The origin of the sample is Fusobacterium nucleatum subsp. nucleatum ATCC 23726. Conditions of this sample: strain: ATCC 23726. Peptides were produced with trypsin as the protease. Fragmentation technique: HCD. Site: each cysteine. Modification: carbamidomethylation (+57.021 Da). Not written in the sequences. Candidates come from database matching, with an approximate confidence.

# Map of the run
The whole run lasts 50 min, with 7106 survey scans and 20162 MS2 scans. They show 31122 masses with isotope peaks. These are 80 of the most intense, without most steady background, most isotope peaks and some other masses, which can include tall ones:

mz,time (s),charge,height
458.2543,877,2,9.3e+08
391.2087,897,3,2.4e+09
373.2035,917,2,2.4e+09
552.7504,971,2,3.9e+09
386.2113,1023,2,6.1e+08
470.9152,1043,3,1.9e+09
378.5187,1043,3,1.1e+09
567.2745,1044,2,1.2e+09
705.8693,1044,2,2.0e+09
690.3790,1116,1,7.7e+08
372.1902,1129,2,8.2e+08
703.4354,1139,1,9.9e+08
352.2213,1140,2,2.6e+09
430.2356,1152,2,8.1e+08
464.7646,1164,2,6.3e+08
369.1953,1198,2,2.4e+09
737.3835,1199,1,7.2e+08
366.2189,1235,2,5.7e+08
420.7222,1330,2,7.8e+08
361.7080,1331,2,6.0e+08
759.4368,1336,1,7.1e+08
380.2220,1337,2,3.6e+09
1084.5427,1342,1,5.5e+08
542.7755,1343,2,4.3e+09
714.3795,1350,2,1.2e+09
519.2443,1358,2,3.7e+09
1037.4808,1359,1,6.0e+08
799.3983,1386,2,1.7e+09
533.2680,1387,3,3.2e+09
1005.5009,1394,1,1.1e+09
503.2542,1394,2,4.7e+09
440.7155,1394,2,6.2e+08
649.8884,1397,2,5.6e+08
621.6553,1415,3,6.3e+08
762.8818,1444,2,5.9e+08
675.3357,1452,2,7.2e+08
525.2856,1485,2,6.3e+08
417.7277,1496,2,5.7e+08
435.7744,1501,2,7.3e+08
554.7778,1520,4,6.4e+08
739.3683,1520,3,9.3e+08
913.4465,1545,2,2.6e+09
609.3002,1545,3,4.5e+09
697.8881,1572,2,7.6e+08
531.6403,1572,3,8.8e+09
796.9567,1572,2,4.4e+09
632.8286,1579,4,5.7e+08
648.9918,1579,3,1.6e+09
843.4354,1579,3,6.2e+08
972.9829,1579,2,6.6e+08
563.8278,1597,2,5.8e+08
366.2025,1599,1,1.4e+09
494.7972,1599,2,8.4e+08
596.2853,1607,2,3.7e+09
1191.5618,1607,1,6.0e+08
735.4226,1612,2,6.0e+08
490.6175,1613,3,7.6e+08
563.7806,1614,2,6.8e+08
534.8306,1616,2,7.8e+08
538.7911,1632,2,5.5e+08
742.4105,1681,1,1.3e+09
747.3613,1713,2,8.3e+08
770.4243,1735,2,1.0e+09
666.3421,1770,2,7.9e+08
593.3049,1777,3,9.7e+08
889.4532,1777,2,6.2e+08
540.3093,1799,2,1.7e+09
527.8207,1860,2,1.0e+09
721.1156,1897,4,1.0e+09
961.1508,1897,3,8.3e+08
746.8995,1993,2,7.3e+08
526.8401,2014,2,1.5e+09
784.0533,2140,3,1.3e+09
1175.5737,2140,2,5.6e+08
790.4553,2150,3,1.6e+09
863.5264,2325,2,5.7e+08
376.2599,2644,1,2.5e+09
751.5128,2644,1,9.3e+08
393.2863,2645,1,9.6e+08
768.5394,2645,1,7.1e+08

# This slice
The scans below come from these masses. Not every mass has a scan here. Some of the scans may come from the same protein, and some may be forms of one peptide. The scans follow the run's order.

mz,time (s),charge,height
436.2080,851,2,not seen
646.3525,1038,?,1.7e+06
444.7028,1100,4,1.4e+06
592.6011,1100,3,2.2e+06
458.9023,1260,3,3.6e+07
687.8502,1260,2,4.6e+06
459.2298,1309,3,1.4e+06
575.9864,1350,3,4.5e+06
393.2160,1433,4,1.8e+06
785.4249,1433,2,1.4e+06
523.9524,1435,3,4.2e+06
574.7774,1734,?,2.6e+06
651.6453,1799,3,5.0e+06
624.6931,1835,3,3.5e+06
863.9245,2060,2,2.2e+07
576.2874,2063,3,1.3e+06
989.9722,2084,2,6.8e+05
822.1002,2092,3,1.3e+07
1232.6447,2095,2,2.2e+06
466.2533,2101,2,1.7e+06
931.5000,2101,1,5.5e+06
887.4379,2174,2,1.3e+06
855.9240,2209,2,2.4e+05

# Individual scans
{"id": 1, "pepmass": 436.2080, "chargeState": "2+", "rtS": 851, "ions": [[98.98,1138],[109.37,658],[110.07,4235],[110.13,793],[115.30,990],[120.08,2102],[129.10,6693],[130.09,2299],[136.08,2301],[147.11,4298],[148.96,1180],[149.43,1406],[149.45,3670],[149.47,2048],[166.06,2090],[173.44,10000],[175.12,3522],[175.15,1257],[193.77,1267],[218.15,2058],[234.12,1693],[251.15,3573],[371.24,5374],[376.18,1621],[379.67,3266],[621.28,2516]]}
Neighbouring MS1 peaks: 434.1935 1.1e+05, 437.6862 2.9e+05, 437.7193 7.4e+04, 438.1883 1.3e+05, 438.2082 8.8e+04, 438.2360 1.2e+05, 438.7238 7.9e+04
Peptide candidates: {"LHMNNDK": "probable, 95%"}
From: DNA polymerase III, beta subunit (dnaN, D5RFT5)
Ions assigned: [(110.07, "imm H"), (129.10, "y1-H2O"), (130.09, "y1-NH3"), (147.11, "y1"), (251.15, "b2"), (376.18, "y3"), (379.67, "y6++"), (621.28, "y5")]

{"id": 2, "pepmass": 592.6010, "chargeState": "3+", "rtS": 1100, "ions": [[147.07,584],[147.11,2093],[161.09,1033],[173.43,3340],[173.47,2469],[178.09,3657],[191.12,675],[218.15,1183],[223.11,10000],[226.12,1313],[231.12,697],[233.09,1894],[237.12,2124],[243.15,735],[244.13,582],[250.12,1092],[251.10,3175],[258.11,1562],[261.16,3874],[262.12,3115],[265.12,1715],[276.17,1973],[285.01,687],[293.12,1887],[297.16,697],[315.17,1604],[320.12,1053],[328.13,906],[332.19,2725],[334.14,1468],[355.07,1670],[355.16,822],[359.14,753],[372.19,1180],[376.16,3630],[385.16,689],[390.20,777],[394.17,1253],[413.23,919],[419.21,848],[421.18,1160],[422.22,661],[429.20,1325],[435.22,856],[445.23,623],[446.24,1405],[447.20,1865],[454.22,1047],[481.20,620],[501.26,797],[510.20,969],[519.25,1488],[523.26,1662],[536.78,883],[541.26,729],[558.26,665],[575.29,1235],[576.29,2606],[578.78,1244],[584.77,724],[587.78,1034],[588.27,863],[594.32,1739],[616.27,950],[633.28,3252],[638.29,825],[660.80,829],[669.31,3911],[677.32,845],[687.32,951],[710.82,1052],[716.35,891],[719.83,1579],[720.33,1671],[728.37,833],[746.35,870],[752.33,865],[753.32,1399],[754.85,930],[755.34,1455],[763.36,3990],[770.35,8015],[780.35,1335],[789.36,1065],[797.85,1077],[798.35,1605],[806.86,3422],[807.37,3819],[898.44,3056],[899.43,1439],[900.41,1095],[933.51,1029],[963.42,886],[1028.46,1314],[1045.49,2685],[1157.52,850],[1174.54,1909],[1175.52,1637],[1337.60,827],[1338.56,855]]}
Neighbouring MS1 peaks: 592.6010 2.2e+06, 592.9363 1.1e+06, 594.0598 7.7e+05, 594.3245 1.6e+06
Peptide candidates: {"YSSTYEFKHNEENK": "secure, 99%"}
From: DNA polymerase III, beta subunit (dnaN, D5RFT5)
Ions assigned: [(147.11, "y1"), (223.11, "a2"), (233.09, "b2-H2O"), (237.12, "int. TY-CO"), (243.15, "y2-H2O"), (244.13, "y2-NH3"), (251.10, "b2"), (261.16, "y2"), (265.12, "int. TY"), (276.17, "int. FK"), (320.12, "b3-H2O"), (372.19, "y3-H2O"), (390.20, "y3"), (421.18, "b4-H2O"), (519.25, "y4"), (523.26, "y8++"), (578.78, "y9-H2O++"), (587.78, "y9++"), (633.28, "y5"), (660.80, "y10-NH3++"), (669.31, "y10++"), (710.82, "y11-H2O++"), (719.83, "y11++"), (720.33, "y11++ iso1"), (752.33, "y6-H2O"), (753.32, "y6-NH3"), (754.85, "y12-NH3++"), (763.36, "y12++"), (770.35, "y6"), (797.85, "y13-H2O++"), (798.35, "y13-NH3++"), (806.86, "y13++"), (807.37, "y13++ iso1"), (898.44, "y7"), (1028.46, "y8-NH3"), (1045.49, "y8"), (1157.52, "y9-NH3"), (1174.54, "y9"), (1337.60, "y10")]

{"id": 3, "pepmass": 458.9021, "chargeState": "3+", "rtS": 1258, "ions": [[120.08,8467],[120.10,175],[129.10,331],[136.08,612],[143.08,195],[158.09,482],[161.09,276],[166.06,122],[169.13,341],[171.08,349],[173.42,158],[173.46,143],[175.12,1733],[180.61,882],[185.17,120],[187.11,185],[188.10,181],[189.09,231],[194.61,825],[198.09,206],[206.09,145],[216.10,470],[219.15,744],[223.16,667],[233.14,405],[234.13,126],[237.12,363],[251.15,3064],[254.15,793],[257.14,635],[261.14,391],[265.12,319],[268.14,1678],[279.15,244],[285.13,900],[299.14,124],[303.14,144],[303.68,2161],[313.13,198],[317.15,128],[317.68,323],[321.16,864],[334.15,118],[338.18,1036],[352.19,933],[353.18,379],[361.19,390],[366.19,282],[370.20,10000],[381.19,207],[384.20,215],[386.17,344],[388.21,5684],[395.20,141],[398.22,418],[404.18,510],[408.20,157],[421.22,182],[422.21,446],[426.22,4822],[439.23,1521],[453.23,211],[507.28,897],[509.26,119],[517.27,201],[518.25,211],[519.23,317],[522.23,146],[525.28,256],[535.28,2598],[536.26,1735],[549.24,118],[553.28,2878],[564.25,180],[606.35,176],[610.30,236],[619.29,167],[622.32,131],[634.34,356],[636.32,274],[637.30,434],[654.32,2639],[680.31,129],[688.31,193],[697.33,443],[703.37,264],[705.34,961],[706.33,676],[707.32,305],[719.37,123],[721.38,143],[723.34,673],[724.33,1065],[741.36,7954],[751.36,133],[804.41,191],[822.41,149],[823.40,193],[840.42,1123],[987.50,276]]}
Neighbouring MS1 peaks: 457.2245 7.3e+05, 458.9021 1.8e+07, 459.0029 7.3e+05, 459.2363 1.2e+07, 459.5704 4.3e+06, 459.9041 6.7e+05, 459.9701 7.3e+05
Peptide candidates: {"HLHFVSTNTYR": "secure, 99%"}
From: DNA polymerase III, beta subunit (dnaN, D5RFT5)
Ions assigned: [(120.08, "imm F"), (136.08, "imm Y"), (158.09, "y1-NH3"), (161.09, "int. ST-CO"), (171.08, "int. ST-H2O"), (175.12, "y1"), (187.11, "int. VS"), (188.10, "int. TN-CO"), (189.09, "int. ST"), (194.61, "b3++"), (198.09, "int. TN-H2O"), (216.10, "int. TN"), (223.16, "a2"), (233.14, "b2-H2O"), (237.12, "int. TY-CO"), (251.15, "b2"), (257.14, "int. HF-CO"), (265.12, "int. TY"), (268.14, "b4++"), (285.13, "int. HF"), (299.14, "int. TNT-H2O"), (317.15, "int. TNT"), (317.68, "b5++"), (321.16, "y2-NH3"), (338.18, "y2"), (352.19, "b6-H2O++"), (361.19, "b6++"), (370.20, "b3-H2O"), (384.20, "int. HFV"), (388.21, "b3"), (398.22, "int. LHF"), (421.22, "y3-H2O"), (422.21, "y3-NH3"), (439.23, "y3"), (453.23, "prec-NH3+++"), (507.28, "a4"), (517.27, "b4-H2O"), (535.28, "b4"), (553.28, "y4"), (636.32, "y5-H2O"), (637.30, "y5-NH3"), (654.32, "y5"), (703.37, "b6-H2O"), (721.38, "b6"), (723.34, "y6-H2O"), (724.33, "y6-NH3"), (741.36, "y6"), (823.40, "y7-NH3"), (840.42, "y7"), (987.50, "y8")]

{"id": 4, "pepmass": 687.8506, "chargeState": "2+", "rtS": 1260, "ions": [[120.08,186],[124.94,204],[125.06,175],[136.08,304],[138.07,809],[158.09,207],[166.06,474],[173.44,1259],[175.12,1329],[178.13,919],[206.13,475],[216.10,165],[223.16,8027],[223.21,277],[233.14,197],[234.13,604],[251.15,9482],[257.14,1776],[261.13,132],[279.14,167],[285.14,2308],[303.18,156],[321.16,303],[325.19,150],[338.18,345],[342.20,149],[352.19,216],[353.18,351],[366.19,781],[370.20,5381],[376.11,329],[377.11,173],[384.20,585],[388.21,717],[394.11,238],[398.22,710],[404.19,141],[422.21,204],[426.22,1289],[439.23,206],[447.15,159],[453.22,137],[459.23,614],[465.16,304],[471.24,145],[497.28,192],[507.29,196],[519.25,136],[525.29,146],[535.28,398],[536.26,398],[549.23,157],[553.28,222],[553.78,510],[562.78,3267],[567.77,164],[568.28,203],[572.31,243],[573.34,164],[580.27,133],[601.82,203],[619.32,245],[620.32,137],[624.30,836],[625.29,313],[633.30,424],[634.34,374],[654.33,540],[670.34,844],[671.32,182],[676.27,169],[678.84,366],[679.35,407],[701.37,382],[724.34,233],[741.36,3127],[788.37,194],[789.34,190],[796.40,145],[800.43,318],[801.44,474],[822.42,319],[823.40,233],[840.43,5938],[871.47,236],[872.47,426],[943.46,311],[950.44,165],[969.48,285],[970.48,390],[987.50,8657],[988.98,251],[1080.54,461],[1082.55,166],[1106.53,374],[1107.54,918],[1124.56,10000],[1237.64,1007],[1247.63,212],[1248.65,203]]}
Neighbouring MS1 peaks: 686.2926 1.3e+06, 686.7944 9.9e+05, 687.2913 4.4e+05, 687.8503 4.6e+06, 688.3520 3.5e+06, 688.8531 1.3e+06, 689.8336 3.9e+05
Same neutral mass as scan 3, in a different charge state and at about the same time. Shared peaks include scan 3's y1, y2, y3, y4, y5, y6, y7 and y8.
Peptide candidates: {"HLHFVSTNTYR": "secure, 99%"}
From: DNA polymerase III, beta subunit (dnaN, D5RFT5)
Ions assigned: [(120.08, "imm F"), (136.08, "imm Y"), (158.09, "y1-NH3"), (175.12, "y1"), (216.10, "int. TN"), (223.16, "a2"), (233.14, "b2-H2O"), (251.15, "b2"), (257.14, "int. HF-CO"), (285.14, "int. HF"), (321.16, "y2-NH3"), (338.18, "y2"), (352.19, "b6-H2O++"), (370.20, "b3-H2O"), (384.20, "int. HFV"), (388.21, "b3"), (398.22, "int. LHF"), (422.21, "y3-NH3"), (439.23, "y3"), (471.24, "int. HFVS"), (507.29, "a4"), (535.28, "b4"), (553.28, "y4"), (553.78, "y9-H2O++"), (562.78, "y9++"), (619.32, "y10++"), (654.33, "y5"), (678.84, "prec-H2O++"), (679.35, "prec-NH3++"), (741.36, "y6"), (822.42, "b7"), (823.40, "y7-NH3"), (840.43, "y7"), (969.48, "y8-H2O"), (970.48, "y8-NH3"), (987.50, "y8"), (1106.53, "y9-H2O"), (1107.54, "y9-NH3"), (1124.56, "y9"), (1237.64, "y10")]

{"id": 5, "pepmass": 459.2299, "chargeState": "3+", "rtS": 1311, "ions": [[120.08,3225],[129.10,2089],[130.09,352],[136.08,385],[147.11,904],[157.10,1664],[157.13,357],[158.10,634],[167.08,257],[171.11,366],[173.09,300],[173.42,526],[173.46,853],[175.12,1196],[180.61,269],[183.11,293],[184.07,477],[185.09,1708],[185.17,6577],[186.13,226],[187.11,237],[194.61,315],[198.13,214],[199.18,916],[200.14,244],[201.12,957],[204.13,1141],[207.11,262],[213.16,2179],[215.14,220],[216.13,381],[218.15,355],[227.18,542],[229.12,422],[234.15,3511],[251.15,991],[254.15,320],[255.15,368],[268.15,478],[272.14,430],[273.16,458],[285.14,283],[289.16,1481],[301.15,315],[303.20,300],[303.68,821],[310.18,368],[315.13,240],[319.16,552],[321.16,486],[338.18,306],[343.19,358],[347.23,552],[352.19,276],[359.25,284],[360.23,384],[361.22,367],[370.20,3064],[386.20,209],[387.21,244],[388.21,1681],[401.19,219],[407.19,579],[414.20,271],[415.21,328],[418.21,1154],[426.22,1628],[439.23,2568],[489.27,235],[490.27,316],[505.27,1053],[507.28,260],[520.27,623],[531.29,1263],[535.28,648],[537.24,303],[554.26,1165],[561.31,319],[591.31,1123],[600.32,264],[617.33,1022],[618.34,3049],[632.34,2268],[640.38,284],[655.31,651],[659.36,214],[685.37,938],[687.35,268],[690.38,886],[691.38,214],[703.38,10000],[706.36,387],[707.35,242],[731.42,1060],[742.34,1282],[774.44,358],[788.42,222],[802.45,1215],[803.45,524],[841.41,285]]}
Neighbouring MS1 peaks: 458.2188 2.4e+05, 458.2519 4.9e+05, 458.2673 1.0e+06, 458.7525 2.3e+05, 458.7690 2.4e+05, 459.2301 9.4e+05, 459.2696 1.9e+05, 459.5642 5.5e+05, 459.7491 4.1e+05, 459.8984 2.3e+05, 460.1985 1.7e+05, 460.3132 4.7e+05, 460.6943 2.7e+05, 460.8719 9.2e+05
Relative to scan 4, the neutral mass is about 0.98 Da heavier. The peaks in common include scan 4's b2, b3, b4, y1, y2 and y3. Moved by the same mass: scan 4's y4 to 554.26, y5 to 655.31, y6 to 742.34, y7 to 841.41.
Peptide candidates: {"HLHFVSTN(deam)TYR": "secure, 99%"}
From: DNA polymerase III, beta subunit (dnaN, D5RFT5)
Ions assigned: [(120.08, "imm F"), (136.08, "imm Y"), (158.10, "y1-NH3"), (175.12, "y1"), (194.61, "b3++"), (251.15, "b2"), (321.16, "y2-NH3"), (338.18, "y2"), (352.19, "b6-H2O++"), (370.20, "b3-H2O"), (388.21, "b3"), (439.23, "y3"), (507.28, "a4"), (535.28, "b4"), (537.24, "y4-NH3"), (554.26, "y4"), (655.31, "y5"), (703.38, "b6-H2O"), (742.34, "y6"), (841.41, "y7")]

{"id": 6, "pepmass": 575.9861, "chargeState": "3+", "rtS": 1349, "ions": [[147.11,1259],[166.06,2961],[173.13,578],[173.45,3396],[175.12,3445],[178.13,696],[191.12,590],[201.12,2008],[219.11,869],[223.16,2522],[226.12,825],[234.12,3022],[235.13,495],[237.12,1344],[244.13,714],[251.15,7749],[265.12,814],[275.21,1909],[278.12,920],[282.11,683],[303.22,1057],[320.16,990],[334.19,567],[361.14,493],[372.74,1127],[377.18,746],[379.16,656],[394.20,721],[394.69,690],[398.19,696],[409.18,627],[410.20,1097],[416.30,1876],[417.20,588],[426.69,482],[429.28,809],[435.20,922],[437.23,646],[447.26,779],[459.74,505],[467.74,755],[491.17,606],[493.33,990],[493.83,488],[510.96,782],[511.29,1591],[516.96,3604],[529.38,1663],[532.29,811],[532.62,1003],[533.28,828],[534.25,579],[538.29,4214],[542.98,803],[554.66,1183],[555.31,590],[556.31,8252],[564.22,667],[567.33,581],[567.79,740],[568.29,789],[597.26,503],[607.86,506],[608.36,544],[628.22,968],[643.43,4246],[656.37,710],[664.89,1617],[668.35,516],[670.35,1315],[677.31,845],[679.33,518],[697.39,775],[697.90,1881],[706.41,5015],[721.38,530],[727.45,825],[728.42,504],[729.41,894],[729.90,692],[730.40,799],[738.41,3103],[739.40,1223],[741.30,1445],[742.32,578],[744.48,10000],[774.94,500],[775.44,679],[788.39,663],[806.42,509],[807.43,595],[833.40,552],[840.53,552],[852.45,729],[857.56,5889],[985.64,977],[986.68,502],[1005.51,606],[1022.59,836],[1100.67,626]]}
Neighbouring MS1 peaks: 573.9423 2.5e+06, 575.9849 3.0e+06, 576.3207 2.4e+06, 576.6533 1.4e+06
Peptide candidates: {"LHM(ox)NNDKLTNLLKR": "secure, 99%"}
From: DNA polymerase III, beta subunit (dnaN, D5RFT5)
Ions assigned: [(175.12, "y1"), (223.16, "a2"), (251.15, "b2"), (303.22, "y2"), (334.19, "b3-CH4SO"), (372.74, "y6++"), (398.19, "b3"), (416.30, "y3"), (426.69, "b7-NH3++"), (429.28, "y7++"), (435.20, "b7++"), (493.33, "y8++"), (529.38, "y4"), (538.29, "y13+++"), (607.86, "y10++"), (608.36, "y10++ iso1"), (643.43, "y5"), (656.37, "y11-NH3++"), (664.89, "y11++"), (706.41, "y12-CH4SO++"), (727.45, "y6-NH3"), (729.41, "y12-H2O++"), (729.90, "y12-NH3++"), (730.40, "y12-NH3++ iso1"), (738.41, "y12++"), (741.30, "b6"), (744.48, "y6"), (840.53, "y7-NH3"), (857.56, "y7"), (985.64, "y8"), (1100.67, "y9")]

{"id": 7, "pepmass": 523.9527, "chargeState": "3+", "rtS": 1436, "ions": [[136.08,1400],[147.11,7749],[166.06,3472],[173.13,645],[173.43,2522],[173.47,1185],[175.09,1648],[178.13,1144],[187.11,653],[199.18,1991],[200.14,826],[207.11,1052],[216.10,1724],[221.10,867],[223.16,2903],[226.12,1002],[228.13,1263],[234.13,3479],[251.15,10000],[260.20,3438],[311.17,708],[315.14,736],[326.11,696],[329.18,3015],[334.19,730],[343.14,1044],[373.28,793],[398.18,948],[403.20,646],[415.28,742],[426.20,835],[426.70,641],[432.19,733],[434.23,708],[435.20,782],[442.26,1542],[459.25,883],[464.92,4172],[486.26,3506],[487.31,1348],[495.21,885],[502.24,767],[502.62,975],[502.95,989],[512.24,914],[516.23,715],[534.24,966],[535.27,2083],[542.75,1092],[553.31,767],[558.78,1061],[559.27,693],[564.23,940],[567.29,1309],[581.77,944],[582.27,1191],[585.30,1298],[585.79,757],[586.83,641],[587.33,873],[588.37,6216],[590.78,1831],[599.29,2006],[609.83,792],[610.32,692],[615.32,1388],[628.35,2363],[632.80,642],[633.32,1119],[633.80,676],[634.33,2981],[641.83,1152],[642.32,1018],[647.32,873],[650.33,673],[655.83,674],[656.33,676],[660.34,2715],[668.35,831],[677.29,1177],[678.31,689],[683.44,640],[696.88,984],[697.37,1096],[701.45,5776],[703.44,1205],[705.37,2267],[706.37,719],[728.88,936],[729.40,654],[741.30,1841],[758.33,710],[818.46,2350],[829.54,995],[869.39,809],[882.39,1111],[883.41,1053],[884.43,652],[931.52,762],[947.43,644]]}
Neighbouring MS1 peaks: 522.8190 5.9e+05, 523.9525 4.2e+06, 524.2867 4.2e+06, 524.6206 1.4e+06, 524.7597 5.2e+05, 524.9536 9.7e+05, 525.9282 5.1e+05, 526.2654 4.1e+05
Relative to scan 6, this peptide measures about 156.10 Da lighter. Shared peaks include that scan's b2, b3, b6 and b7++. Shifted by that mass: scan 6's y2 to 147.11 (y1 here), y3 to 260.20 (y2 here), y4 to 373.28 (y3 here), y6 to 588.37 (y5 here), y7 to 701.45 (y6 here).
Peptide candidates: {"LHM(ox)NNDKLTNLLK": "secure, 99%"}
From: DNA polymerase III, beta subunit (dnaN, D5RFT5)
Ions assigned: [(147.11, "y1"), (223.16, "a2"), (251.15, "b2"), (260.20, "y2"), (329.18, "int. LTN"), (334.19, "b3-CH4SO"), (373.28, "y3"), (398.18, "b3"), (415.28, "y7++"), (426.20, "b7-H2O++"), (435.20, "b7++"), (442.26, "int. LTNL"), (486.26, "y12+++"), (495.21, "b4-NH3"), (502.62, "prec-CH4SO+++"), (502.95, "prec-CH4SO+++ iso1"), (586.83, "y10++"), (587.33, "y10++ iso1"), (588.37, "y5"), (590.78, "b10-NH3++"), (599.29, "b10++"), (628.35, "y11-CH4SO++"), (647.32, "b11-NH3++"), (655.83, "b11++"), (656.33, "b11++ iso1"), (660.34, "y11++"), (683.44, "y6-H2O"), (696.88, "y12-CH4SO++"), (701.45, "y6"), (728.88, "y12++"), (741.30, "b6"), (829.54, "y7"), (869.39, "b7")]

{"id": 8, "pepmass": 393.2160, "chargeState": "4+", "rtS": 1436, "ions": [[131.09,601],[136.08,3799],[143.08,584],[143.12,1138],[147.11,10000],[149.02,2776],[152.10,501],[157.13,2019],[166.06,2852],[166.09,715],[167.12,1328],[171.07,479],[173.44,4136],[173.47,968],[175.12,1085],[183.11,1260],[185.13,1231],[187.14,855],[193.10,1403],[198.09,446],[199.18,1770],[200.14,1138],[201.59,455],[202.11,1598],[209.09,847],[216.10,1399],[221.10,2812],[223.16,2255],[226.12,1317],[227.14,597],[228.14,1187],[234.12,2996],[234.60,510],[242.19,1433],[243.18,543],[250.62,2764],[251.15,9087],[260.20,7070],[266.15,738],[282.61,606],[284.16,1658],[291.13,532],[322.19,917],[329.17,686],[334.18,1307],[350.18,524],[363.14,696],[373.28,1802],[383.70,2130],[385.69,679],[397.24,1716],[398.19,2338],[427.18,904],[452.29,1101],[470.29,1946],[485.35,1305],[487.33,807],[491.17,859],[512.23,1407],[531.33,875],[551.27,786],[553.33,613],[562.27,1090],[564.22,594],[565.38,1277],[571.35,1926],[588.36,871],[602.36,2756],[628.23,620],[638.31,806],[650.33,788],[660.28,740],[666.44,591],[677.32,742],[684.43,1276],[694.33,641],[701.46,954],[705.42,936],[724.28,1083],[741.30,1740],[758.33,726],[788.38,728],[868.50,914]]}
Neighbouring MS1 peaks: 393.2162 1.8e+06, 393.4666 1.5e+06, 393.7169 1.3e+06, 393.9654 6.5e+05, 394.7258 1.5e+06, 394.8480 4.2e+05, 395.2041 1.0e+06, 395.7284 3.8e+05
Same neutral mass as scan 7, at another charge and at about the same time. Shared peaks include that scan's b2, b3, b6, y1, y2, y3, y5 and y6.
Peptide candidates: {"LHM(ox)NNDKLTNLLK": "secure, 99%"}
From: DNA polymerase III, beta subunit (dnaN, D5RFT5)
Ions assigned: [(147.11, "y1"), (187.14, "y3++"), (223.16, "a2"), (242.19, "y2-H2O"), (251.15, "b2"), (260.20, "y2"), (373.28, "y3"), (398.19, "b3"), (470.29, "y4-NH3"), (487.33, "y4"), (512.23, "b4"), (562.27, "b5-CH4SO"), (571.35, "y5-NH3"), (588.36, "y5"), (684.43, "y6-NH3"), (701.46, "y6"), (724.28, "b6-NH3"), (741.30, "b6")]

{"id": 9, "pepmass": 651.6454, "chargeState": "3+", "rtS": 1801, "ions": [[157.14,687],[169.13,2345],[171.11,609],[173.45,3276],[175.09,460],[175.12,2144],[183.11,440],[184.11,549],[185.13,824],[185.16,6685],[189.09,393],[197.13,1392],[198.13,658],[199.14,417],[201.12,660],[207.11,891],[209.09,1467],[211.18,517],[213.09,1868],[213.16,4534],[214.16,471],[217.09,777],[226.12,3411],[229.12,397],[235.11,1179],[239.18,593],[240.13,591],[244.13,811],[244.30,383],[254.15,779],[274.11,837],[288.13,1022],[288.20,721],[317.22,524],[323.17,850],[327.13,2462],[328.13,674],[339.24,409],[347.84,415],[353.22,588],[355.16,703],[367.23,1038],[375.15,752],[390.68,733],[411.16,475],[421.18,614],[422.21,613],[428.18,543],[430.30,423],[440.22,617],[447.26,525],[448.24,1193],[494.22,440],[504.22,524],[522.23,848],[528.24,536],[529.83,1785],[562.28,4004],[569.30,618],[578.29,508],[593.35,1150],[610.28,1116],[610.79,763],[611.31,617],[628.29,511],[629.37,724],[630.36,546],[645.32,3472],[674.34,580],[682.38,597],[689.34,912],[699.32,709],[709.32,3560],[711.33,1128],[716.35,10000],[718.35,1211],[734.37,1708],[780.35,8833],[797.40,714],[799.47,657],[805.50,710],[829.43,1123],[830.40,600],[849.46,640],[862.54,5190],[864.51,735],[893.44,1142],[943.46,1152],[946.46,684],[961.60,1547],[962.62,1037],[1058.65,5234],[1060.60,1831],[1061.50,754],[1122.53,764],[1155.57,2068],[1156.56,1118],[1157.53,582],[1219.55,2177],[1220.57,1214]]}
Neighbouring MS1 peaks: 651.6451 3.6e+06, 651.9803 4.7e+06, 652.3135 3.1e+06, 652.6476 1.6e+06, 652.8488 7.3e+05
Peptide candidates: {"VLFSADTPDNIAM(ox)NCIR": "secure, 99%"}
From: DNA polymerase III, beta subunit (dnaN, D5RFT5)
Ions assigned: [(175.12, "y1"), (185.16, "a2"), (213.16, "b2"), (274.11, "int. SAD"), (288.20, "y2"), (327.13, "int. PDN"), (355.16, "y5++"), (375.15, "int. SADT"), (390.68, "y6++"), (421.18, "int. FSAD"), (440.22, "int. PDNI"), (447.26, "b4"), (448.24, "y3"), (562.28, "y4"), (610.28, "y10++"), (645.32, "y5-CH4SO"), (709.32, "y5"), (716.35, "b7-H2O"), (734.37, "b7"), (780.35, "y6"), (893.44, "y7"), (946.46, "b9"), (1155.57, "b11-H2O"), (1156.56, "b11-NH3"), (1219.55, "y10")]

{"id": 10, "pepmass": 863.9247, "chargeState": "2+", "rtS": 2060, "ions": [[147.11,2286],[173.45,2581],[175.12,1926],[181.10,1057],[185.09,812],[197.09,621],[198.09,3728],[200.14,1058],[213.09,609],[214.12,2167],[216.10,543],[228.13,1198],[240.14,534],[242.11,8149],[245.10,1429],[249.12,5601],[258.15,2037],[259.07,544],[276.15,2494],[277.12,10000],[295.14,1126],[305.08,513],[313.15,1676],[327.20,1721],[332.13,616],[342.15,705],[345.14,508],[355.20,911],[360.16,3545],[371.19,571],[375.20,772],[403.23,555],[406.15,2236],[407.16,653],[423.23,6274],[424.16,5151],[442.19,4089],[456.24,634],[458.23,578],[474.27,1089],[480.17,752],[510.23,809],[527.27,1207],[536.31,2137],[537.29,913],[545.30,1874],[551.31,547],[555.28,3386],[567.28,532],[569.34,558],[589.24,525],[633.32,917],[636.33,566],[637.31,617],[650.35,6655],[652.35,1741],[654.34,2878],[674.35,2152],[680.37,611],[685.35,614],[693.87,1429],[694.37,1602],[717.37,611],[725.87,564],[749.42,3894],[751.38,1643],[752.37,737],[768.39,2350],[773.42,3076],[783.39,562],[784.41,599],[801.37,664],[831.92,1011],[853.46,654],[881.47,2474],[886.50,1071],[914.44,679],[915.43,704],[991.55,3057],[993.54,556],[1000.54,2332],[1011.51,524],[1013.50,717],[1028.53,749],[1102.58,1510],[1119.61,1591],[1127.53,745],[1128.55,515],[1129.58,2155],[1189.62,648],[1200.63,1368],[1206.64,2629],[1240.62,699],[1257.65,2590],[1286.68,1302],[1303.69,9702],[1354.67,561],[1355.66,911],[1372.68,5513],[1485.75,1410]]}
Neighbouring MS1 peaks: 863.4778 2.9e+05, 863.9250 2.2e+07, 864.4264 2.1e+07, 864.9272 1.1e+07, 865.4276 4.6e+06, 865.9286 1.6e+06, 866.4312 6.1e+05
Peptide candidates: {"FEM(ox)PSQELVNIFEK": "secure, 99%"}
From: DNA polymerase III, beta subunit (dnaN, D5RFT5)
Ions assigned: [(147.11, "y1"), (185.09, "int. PS"), (198.09, "int. SQ-H2O"), (200.14, "int. NI-CO"), (214.12, "int. VN"), (216.10, "int. SQ"), (228.13, "int. NI"), (245.10, "int. M(ox)P"), (249.12, "a2"), (258.15, "y2-H2O"), (276.15, "y2"), (277.12, "b2"), (295.14, "int. PSQ-H2O"), (313.15, "int. PSQ"), (327.20, "int. LVN"), (345.14, "int. SQE"), (360.16, "b3-CH4SO"), (371.19, "int. QEL"), (375.20, "int. NIF"), (406.15, "b3-H2O"), (423.23, "y3"), (424.16, "b3"), (442.19, "int. PSQE"), (456.24, "int. ELVN"), (474.27, "int. VNIF"), (536.31, "y4"), (551.31, "y9-H2O++"), (555.28, "int. PSQEL"), (633.32, "y5-NH3"), (650.35, "y5"), (652.35, "y11++"), (654.34, "int. PSQELV"), (693.87, "y12-CH4SO++"), (694.37, "y12-CH4SO++ iso1"), (725.87, "y12++"), (749.42, "y6"), (831.92, "prec-CH4SO++"), (991.55, "y8"), (1013.50, "b9-CH4SO"), (1102.58, "y9-NH3"), (1119.61, "y9"), (1189.62, "y10-NH3"), (1206.64, "y10"), (1240.62, "b11-CH4SO"), (1286.68, "y11-NH3"), (1303.69, "y11")]

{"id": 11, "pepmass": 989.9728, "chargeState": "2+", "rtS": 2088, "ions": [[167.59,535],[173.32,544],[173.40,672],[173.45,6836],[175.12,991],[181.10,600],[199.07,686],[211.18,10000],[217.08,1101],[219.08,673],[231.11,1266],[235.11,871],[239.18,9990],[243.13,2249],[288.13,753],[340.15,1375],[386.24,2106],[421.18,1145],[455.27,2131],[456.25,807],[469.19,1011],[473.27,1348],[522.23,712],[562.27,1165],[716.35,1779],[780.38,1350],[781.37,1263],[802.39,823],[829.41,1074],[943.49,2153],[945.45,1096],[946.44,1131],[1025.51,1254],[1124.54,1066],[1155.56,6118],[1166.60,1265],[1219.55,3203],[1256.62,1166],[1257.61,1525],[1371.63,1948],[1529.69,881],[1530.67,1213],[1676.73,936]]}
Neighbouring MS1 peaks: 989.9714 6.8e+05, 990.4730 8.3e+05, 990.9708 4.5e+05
Peptide candidates: {"(+26)-VLFSADTPDNIAM(ox)NCIR": "uncertain, 40%", "something unlisted": "uncertain, 60%"}
From: DNA polymerase III, beta subunit (dnaN, D5RFT5), if the peptide is right
Ions assigned: [(175.12, "y1"), (211.18, "a2"), (239.18, "b2"), (386.24, "b3"), (455.27, "b4-H2O"), (473.27, "b4"), (562.27, "y4"), (716.35, "y6-CH4SO"), (1155.56, "y10-CH4SO"), (1219.55, "y10"), (1371.63, "y12-CH4SO"), (1529.69, "y14-CH4SO")]

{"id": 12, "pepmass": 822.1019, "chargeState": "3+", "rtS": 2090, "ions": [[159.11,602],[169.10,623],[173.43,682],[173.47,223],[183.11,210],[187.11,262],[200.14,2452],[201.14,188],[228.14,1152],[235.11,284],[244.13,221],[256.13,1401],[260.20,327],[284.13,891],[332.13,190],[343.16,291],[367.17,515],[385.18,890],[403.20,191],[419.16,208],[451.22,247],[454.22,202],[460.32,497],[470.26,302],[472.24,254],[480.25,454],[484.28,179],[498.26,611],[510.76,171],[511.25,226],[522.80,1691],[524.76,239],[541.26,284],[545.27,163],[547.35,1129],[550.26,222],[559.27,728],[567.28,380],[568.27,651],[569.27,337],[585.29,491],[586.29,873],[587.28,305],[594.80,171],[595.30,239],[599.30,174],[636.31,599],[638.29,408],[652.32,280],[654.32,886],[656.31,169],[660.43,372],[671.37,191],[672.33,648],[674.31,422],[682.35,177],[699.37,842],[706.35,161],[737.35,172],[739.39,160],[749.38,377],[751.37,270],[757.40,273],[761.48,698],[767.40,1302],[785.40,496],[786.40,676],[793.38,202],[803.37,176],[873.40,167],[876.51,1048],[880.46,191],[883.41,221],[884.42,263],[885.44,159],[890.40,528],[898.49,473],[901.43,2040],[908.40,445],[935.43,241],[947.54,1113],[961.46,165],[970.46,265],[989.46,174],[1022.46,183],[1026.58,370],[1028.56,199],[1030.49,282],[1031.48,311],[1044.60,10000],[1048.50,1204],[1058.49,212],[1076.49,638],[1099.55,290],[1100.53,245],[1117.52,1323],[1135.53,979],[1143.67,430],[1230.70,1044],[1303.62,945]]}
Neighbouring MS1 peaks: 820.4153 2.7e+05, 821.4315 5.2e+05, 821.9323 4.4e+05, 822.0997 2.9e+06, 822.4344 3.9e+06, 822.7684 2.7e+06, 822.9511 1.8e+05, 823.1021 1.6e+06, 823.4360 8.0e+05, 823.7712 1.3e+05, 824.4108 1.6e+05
Peptide candidates: {"NIDKDISDFSVSVPADTISSIIK": "secure, 99%"}
From: DNA polymerase III, beta subunit (dnaN, D5RFT5)
Ions assigned: [(159.11, "int. SV-CO"), (169.10, "int. PA"), (187.11, "int. SV"), (200.14, "a2"), (228.14, "b2"), (235.11, "int. FS"), (244.13, "int. DK"), (260.20, "y2"), (284.13, "int. PAD"), (343.16, "b3"), (385.18, "int. PADT"), (451.22, "b8++"), (460.32, "y4"), (472.24, "int. IDKD"), (498.26, "int. PADTI"), (522.80, "y10++"), (524.76, "b9++"), (547.35, "y5"), (559.27, "b10-H2O++"), (568.27, "b10++"), (585.29, "int. PADTIS"), (586.29, "b5"), (652.32, "b12-H2O++"), (660.43, "y6"), (682.35, "b6-NH3"), (699.37, "b6"), (761.48, "y7"), (786.40, "b7"), (876.51, "y8"), (883.41, "b8-H2O"), (901.43, "b8"), (947.54, "y9"), (1026.58, "y10-H2O"), (1030.49, "b9-H2O"), (1031.48, "b9-NH3"), (1044.60, "y10"), (1048.50, "b9"), (1117.52, "b10-H2O"), (1135.53, "b10"), (1143.67, "y11"), (1230.70, "y12"), (1303.62, "b12-H2O")]

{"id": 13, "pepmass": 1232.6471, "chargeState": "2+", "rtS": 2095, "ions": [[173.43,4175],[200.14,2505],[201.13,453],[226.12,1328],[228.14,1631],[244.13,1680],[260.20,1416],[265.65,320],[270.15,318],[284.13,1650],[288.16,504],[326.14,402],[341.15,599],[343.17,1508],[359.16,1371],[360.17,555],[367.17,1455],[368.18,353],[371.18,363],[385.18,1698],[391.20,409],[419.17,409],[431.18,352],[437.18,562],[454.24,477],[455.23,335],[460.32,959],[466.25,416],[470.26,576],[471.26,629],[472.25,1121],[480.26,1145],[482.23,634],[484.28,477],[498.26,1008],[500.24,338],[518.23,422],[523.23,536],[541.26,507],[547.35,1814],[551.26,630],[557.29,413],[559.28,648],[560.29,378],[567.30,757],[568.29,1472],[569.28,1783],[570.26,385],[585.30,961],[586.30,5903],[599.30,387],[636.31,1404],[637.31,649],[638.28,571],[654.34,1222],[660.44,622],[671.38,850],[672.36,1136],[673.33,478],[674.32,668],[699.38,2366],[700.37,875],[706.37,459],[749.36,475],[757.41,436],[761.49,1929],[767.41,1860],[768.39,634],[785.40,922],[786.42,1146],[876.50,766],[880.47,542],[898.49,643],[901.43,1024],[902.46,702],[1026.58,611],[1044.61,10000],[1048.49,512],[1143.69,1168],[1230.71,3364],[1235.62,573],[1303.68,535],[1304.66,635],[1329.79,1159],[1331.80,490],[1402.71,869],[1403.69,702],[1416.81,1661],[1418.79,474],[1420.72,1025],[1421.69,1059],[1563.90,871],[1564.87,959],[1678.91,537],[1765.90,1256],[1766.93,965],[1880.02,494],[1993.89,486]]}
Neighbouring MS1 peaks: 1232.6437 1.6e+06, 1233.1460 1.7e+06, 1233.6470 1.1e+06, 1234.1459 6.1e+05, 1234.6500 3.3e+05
The same neutral mass as scan 12, in a different charge state and at about the same time. The peaks in common include scan 12's y4, y5, y6, y7, y8, y10, y11 and y12.
Peptide candidates: {"NIDKDISDFSVSVPADTISSIIK": "secure, 99%"}
From: DNA polymerase III, beta subunit (dnaN, D5RFT5)
Ions assigned: [(200.14, "a2"), (228.14, "b2"), (260.20, "y2"), (270.15, "int. ISS-H2O"), (284.13, "int. PAD"), (288.16, "int. ISS"), (326.14, "b3-NH3"), (343.17, "b3"), (359.16, "int. DKD"), (431.18, "int. DISD"), (437.18, "int. SDFS"), (454.24, "b4-NH3"), (460.32, "y4"), (471.26, "b4"), (498.26, "int. PADTI"), (547.35, "y5"), (568.29, "b5-H2O"), (569.28, "b5-NH3"), (586.30, "b5"), (660.44, "y6"), (671.38, "a6"), (699.38, "b6"), (761.49, "y7"), (768.39, "b7-H2O"), (786.42, "b7"), (876.50, "y8"), (901.43, "b8"), (1026.58, "y10-H2O"), (1044.61, "y10"), (1048.49, "b9"), (1143.69, "y11"), (1230.71, "y12"), (1329.79, "y13"), (1402.71, "b13-H2O"), (1403.69, "b13-NH3"), (1416.81, "y14"), (1420.72, "b13"), (1563.90, "y15"), (1678.91, "y16")]

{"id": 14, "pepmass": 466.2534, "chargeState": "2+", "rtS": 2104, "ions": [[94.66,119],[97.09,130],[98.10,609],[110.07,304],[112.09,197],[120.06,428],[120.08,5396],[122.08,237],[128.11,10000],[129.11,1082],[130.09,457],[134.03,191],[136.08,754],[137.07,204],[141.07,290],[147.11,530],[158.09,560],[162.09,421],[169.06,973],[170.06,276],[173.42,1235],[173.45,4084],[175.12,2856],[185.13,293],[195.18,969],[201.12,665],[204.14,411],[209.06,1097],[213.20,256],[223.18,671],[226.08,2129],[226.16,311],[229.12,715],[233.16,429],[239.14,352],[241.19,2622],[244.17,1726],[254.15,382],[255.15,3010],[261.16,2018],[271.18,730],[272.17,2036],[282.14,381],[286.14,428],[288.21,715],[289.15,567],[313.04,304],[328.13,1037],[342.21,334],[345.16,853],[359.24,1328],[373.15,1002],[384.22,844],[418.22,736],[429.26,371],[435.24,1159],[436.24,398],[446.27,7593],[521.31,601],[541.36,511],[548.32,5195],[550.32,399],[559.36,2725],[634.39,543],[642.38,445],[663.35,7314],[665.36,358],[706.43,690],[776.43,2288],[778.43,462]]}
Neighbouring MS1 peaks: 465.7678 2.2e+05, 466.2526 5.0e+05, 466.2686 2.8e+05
Peptide candidates: {"(pyro)-QNFLSAIR": "secure, 99%"}
From: DNA polymerase III, beta subunit (dnaN, D5RFT5)
Ions assigned: [(112.09, "imm R-NH3"), (120.08, "imm F"), (158.09, "y1-NH3"), (175.12, "y1"), (209.06, "b2-NH3"), (226.08, "b2"), (271.18, "y2-NH3"), (288.21, "y2"), (342.21, "y3-NH3"), (345.16, "a3"), (359.24, "y3"), (373.15, "b3"), (446.27, "y4"), (559.36, "y5"), (706.43, "y6")]

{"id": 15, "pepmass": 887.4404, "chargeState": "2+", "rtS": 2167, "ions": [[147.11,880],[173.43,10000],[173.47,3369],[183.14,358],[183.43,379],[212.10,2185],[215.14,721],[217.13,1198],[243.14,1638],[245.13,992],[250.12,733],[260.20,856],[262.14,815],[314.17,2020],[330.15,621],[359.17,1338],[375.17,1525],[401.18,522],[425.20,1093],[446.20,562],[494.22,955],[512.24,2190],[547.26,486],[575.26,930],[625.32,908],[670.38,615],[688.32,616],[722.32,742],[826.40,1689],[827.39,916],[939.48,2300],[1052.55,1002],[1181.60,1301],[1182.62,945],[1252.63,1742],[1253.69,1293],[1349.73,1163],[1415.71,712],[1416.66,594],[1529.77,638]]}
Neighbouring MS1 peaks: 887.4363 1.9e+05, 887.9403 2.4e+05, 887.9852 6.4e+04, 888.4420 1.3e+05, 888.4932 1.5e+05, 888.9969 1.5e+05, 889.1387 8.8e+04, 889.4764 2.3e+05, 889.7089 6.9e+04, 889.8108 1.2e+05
Peptide candidates: {"FPNYAEILSNISYDK": "secure, 99%"}
From: DNA polymerase III, beta subunit (dnaN, D5RFT5)
Ions assigned: [(147.11, "y1"), (212.10, "int. PN"), (215.14, "int. EI-CO"), (217.13, "a2"), (243.14, "int. EI"), (245.13, "b2"), (262.14, "y2"), (314.17, "int. AEI"), (359.17, "b3"), (375.17, "int. PNY"), (425.20, "y3"), (494.22, "y4-H2O"), (512.24, "y4"), (575.26, "b5-H2O"), (625.32, "y5"), (722.32, "b6"), (826.40, "y7"), (939.48, "y8"), (1052.55, "y9"), (1181.60, "y10"), (1252.63, "y11"), (1415.71, "y12"), (1529.77, "y13")]

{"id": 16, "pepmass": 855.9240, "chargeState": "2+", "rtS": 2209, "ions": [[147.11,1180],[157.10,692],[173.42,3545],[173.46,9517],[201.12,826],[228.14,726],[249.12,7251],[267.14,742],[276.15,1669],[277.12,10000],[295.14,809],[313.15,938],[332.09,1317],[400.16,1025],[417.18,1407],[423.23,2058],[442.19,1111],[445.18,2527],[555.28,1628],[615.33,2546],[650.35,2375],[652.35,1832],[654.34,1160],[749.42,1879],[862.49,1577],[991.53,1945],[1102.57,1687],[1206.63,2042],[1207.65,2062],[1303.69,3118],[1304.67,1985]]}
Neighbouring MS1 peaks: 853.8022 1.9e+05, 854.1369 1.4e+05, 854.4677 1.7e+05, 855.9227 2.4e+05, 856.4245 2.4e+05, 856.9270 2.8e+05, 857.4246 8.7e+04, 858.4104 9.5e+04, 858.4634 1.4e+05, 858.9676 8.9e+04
Against scan 10, the neutral mass is about 16.00 Da lighter. The peaks in common include scan 10's y2, y3, y5, y6, y8, y10, y11 and y11++.
Peptide candidates: {"FEMPSQELVNIFEK": "secure, 99%"}
From: DNA polymerase III, beta subunit (dnaN, D5RFT5)
Ions assigned: [(147.11, "y1"), (228.14, "int. NI"), (249.12, "a2"), (276.15, "y2"), (277.12, "b2"), (313.15, "int. PSQ"), (423.23, "y3"), (442.19, "int. PSQE"), (555.28, "int. PSQEL"), (650.35, "y5"), (652.35, "y11++"), (654.34, "int. PSQELV"), (749.42, "y6"), (862.49, "y7"), (991.53, "y8"), (1102.57, "y9-NH3"), (1206.63, "y10"), (1303.69, "y11")]

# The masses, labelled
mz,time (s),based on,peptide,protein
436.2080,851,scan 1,LHMNNDK,dnaN
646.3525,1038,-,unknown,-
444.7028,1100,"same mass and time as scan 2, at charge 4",YSSTYEFKHNEENK,dnaN
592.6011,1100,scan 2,YSSTYEFKHNEENK,dnaN
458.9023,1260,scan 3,HLHFVSTNTYR,dnaN
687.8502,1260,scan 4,HLHFVSTNTYR,dnaN
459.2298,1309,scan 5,HLHFVSTN(deam)TYR,dnaN
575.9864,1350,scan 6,LHM(ox)NNDKLTNLLKR,dnaN
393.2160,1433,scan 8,LHM(ox)NNDKLTNLLK,dnaN
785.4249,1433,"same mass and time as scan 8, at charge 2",LHM(ox)NNDKLTNLLK,dnaN
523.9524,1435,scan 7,LHM(ox)NNDKLTNLLK,dnaN
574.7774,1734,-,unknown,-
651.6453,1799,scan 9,VLFSADTPDNIAM(ox)NCIR,dnaN
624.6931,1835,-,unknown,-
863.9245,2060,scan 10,FEM(ox)PSQELVNIFEK,dnaN
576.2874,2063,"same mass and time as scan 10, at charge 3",FEM(ox)PSQELVNIFEK,dnaN
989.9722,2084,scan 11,(+26)-VLFSADTPDNIAM(ox)NCIR (only a guess),"dnaN, if the peptide is right"
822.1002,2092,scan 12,NIDKDISDFSVSVPADTISSIIK,dnaN
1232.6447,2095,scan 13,NIDKDISDFSVSVPADTISSIIK,dnaN
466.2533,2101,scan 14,(pyro)-QNFLSAIR,dnaN
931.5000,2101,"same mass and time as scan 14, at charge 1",(pyro)-QNFLSAIR,dnaN
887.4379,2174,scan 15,FPNYAEILSNISYDK,dnaN
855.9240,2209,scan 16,FEMPSQELVNIFEK,dnaN

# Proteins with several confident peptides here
- Scans 1, 2, 3, 4, 5, 6, 7, 8, 9, 10, 12, 13, 14, 15 and 16: 10 peptides of DNA polymerase III, beta subunit (dnaN, D5RFT5). These scans cover residues 8-15, 132-162, 169-179, 186-208, 245-259, 261-274 and 287-300 of its 381 residues. Scan 11 may belong here too.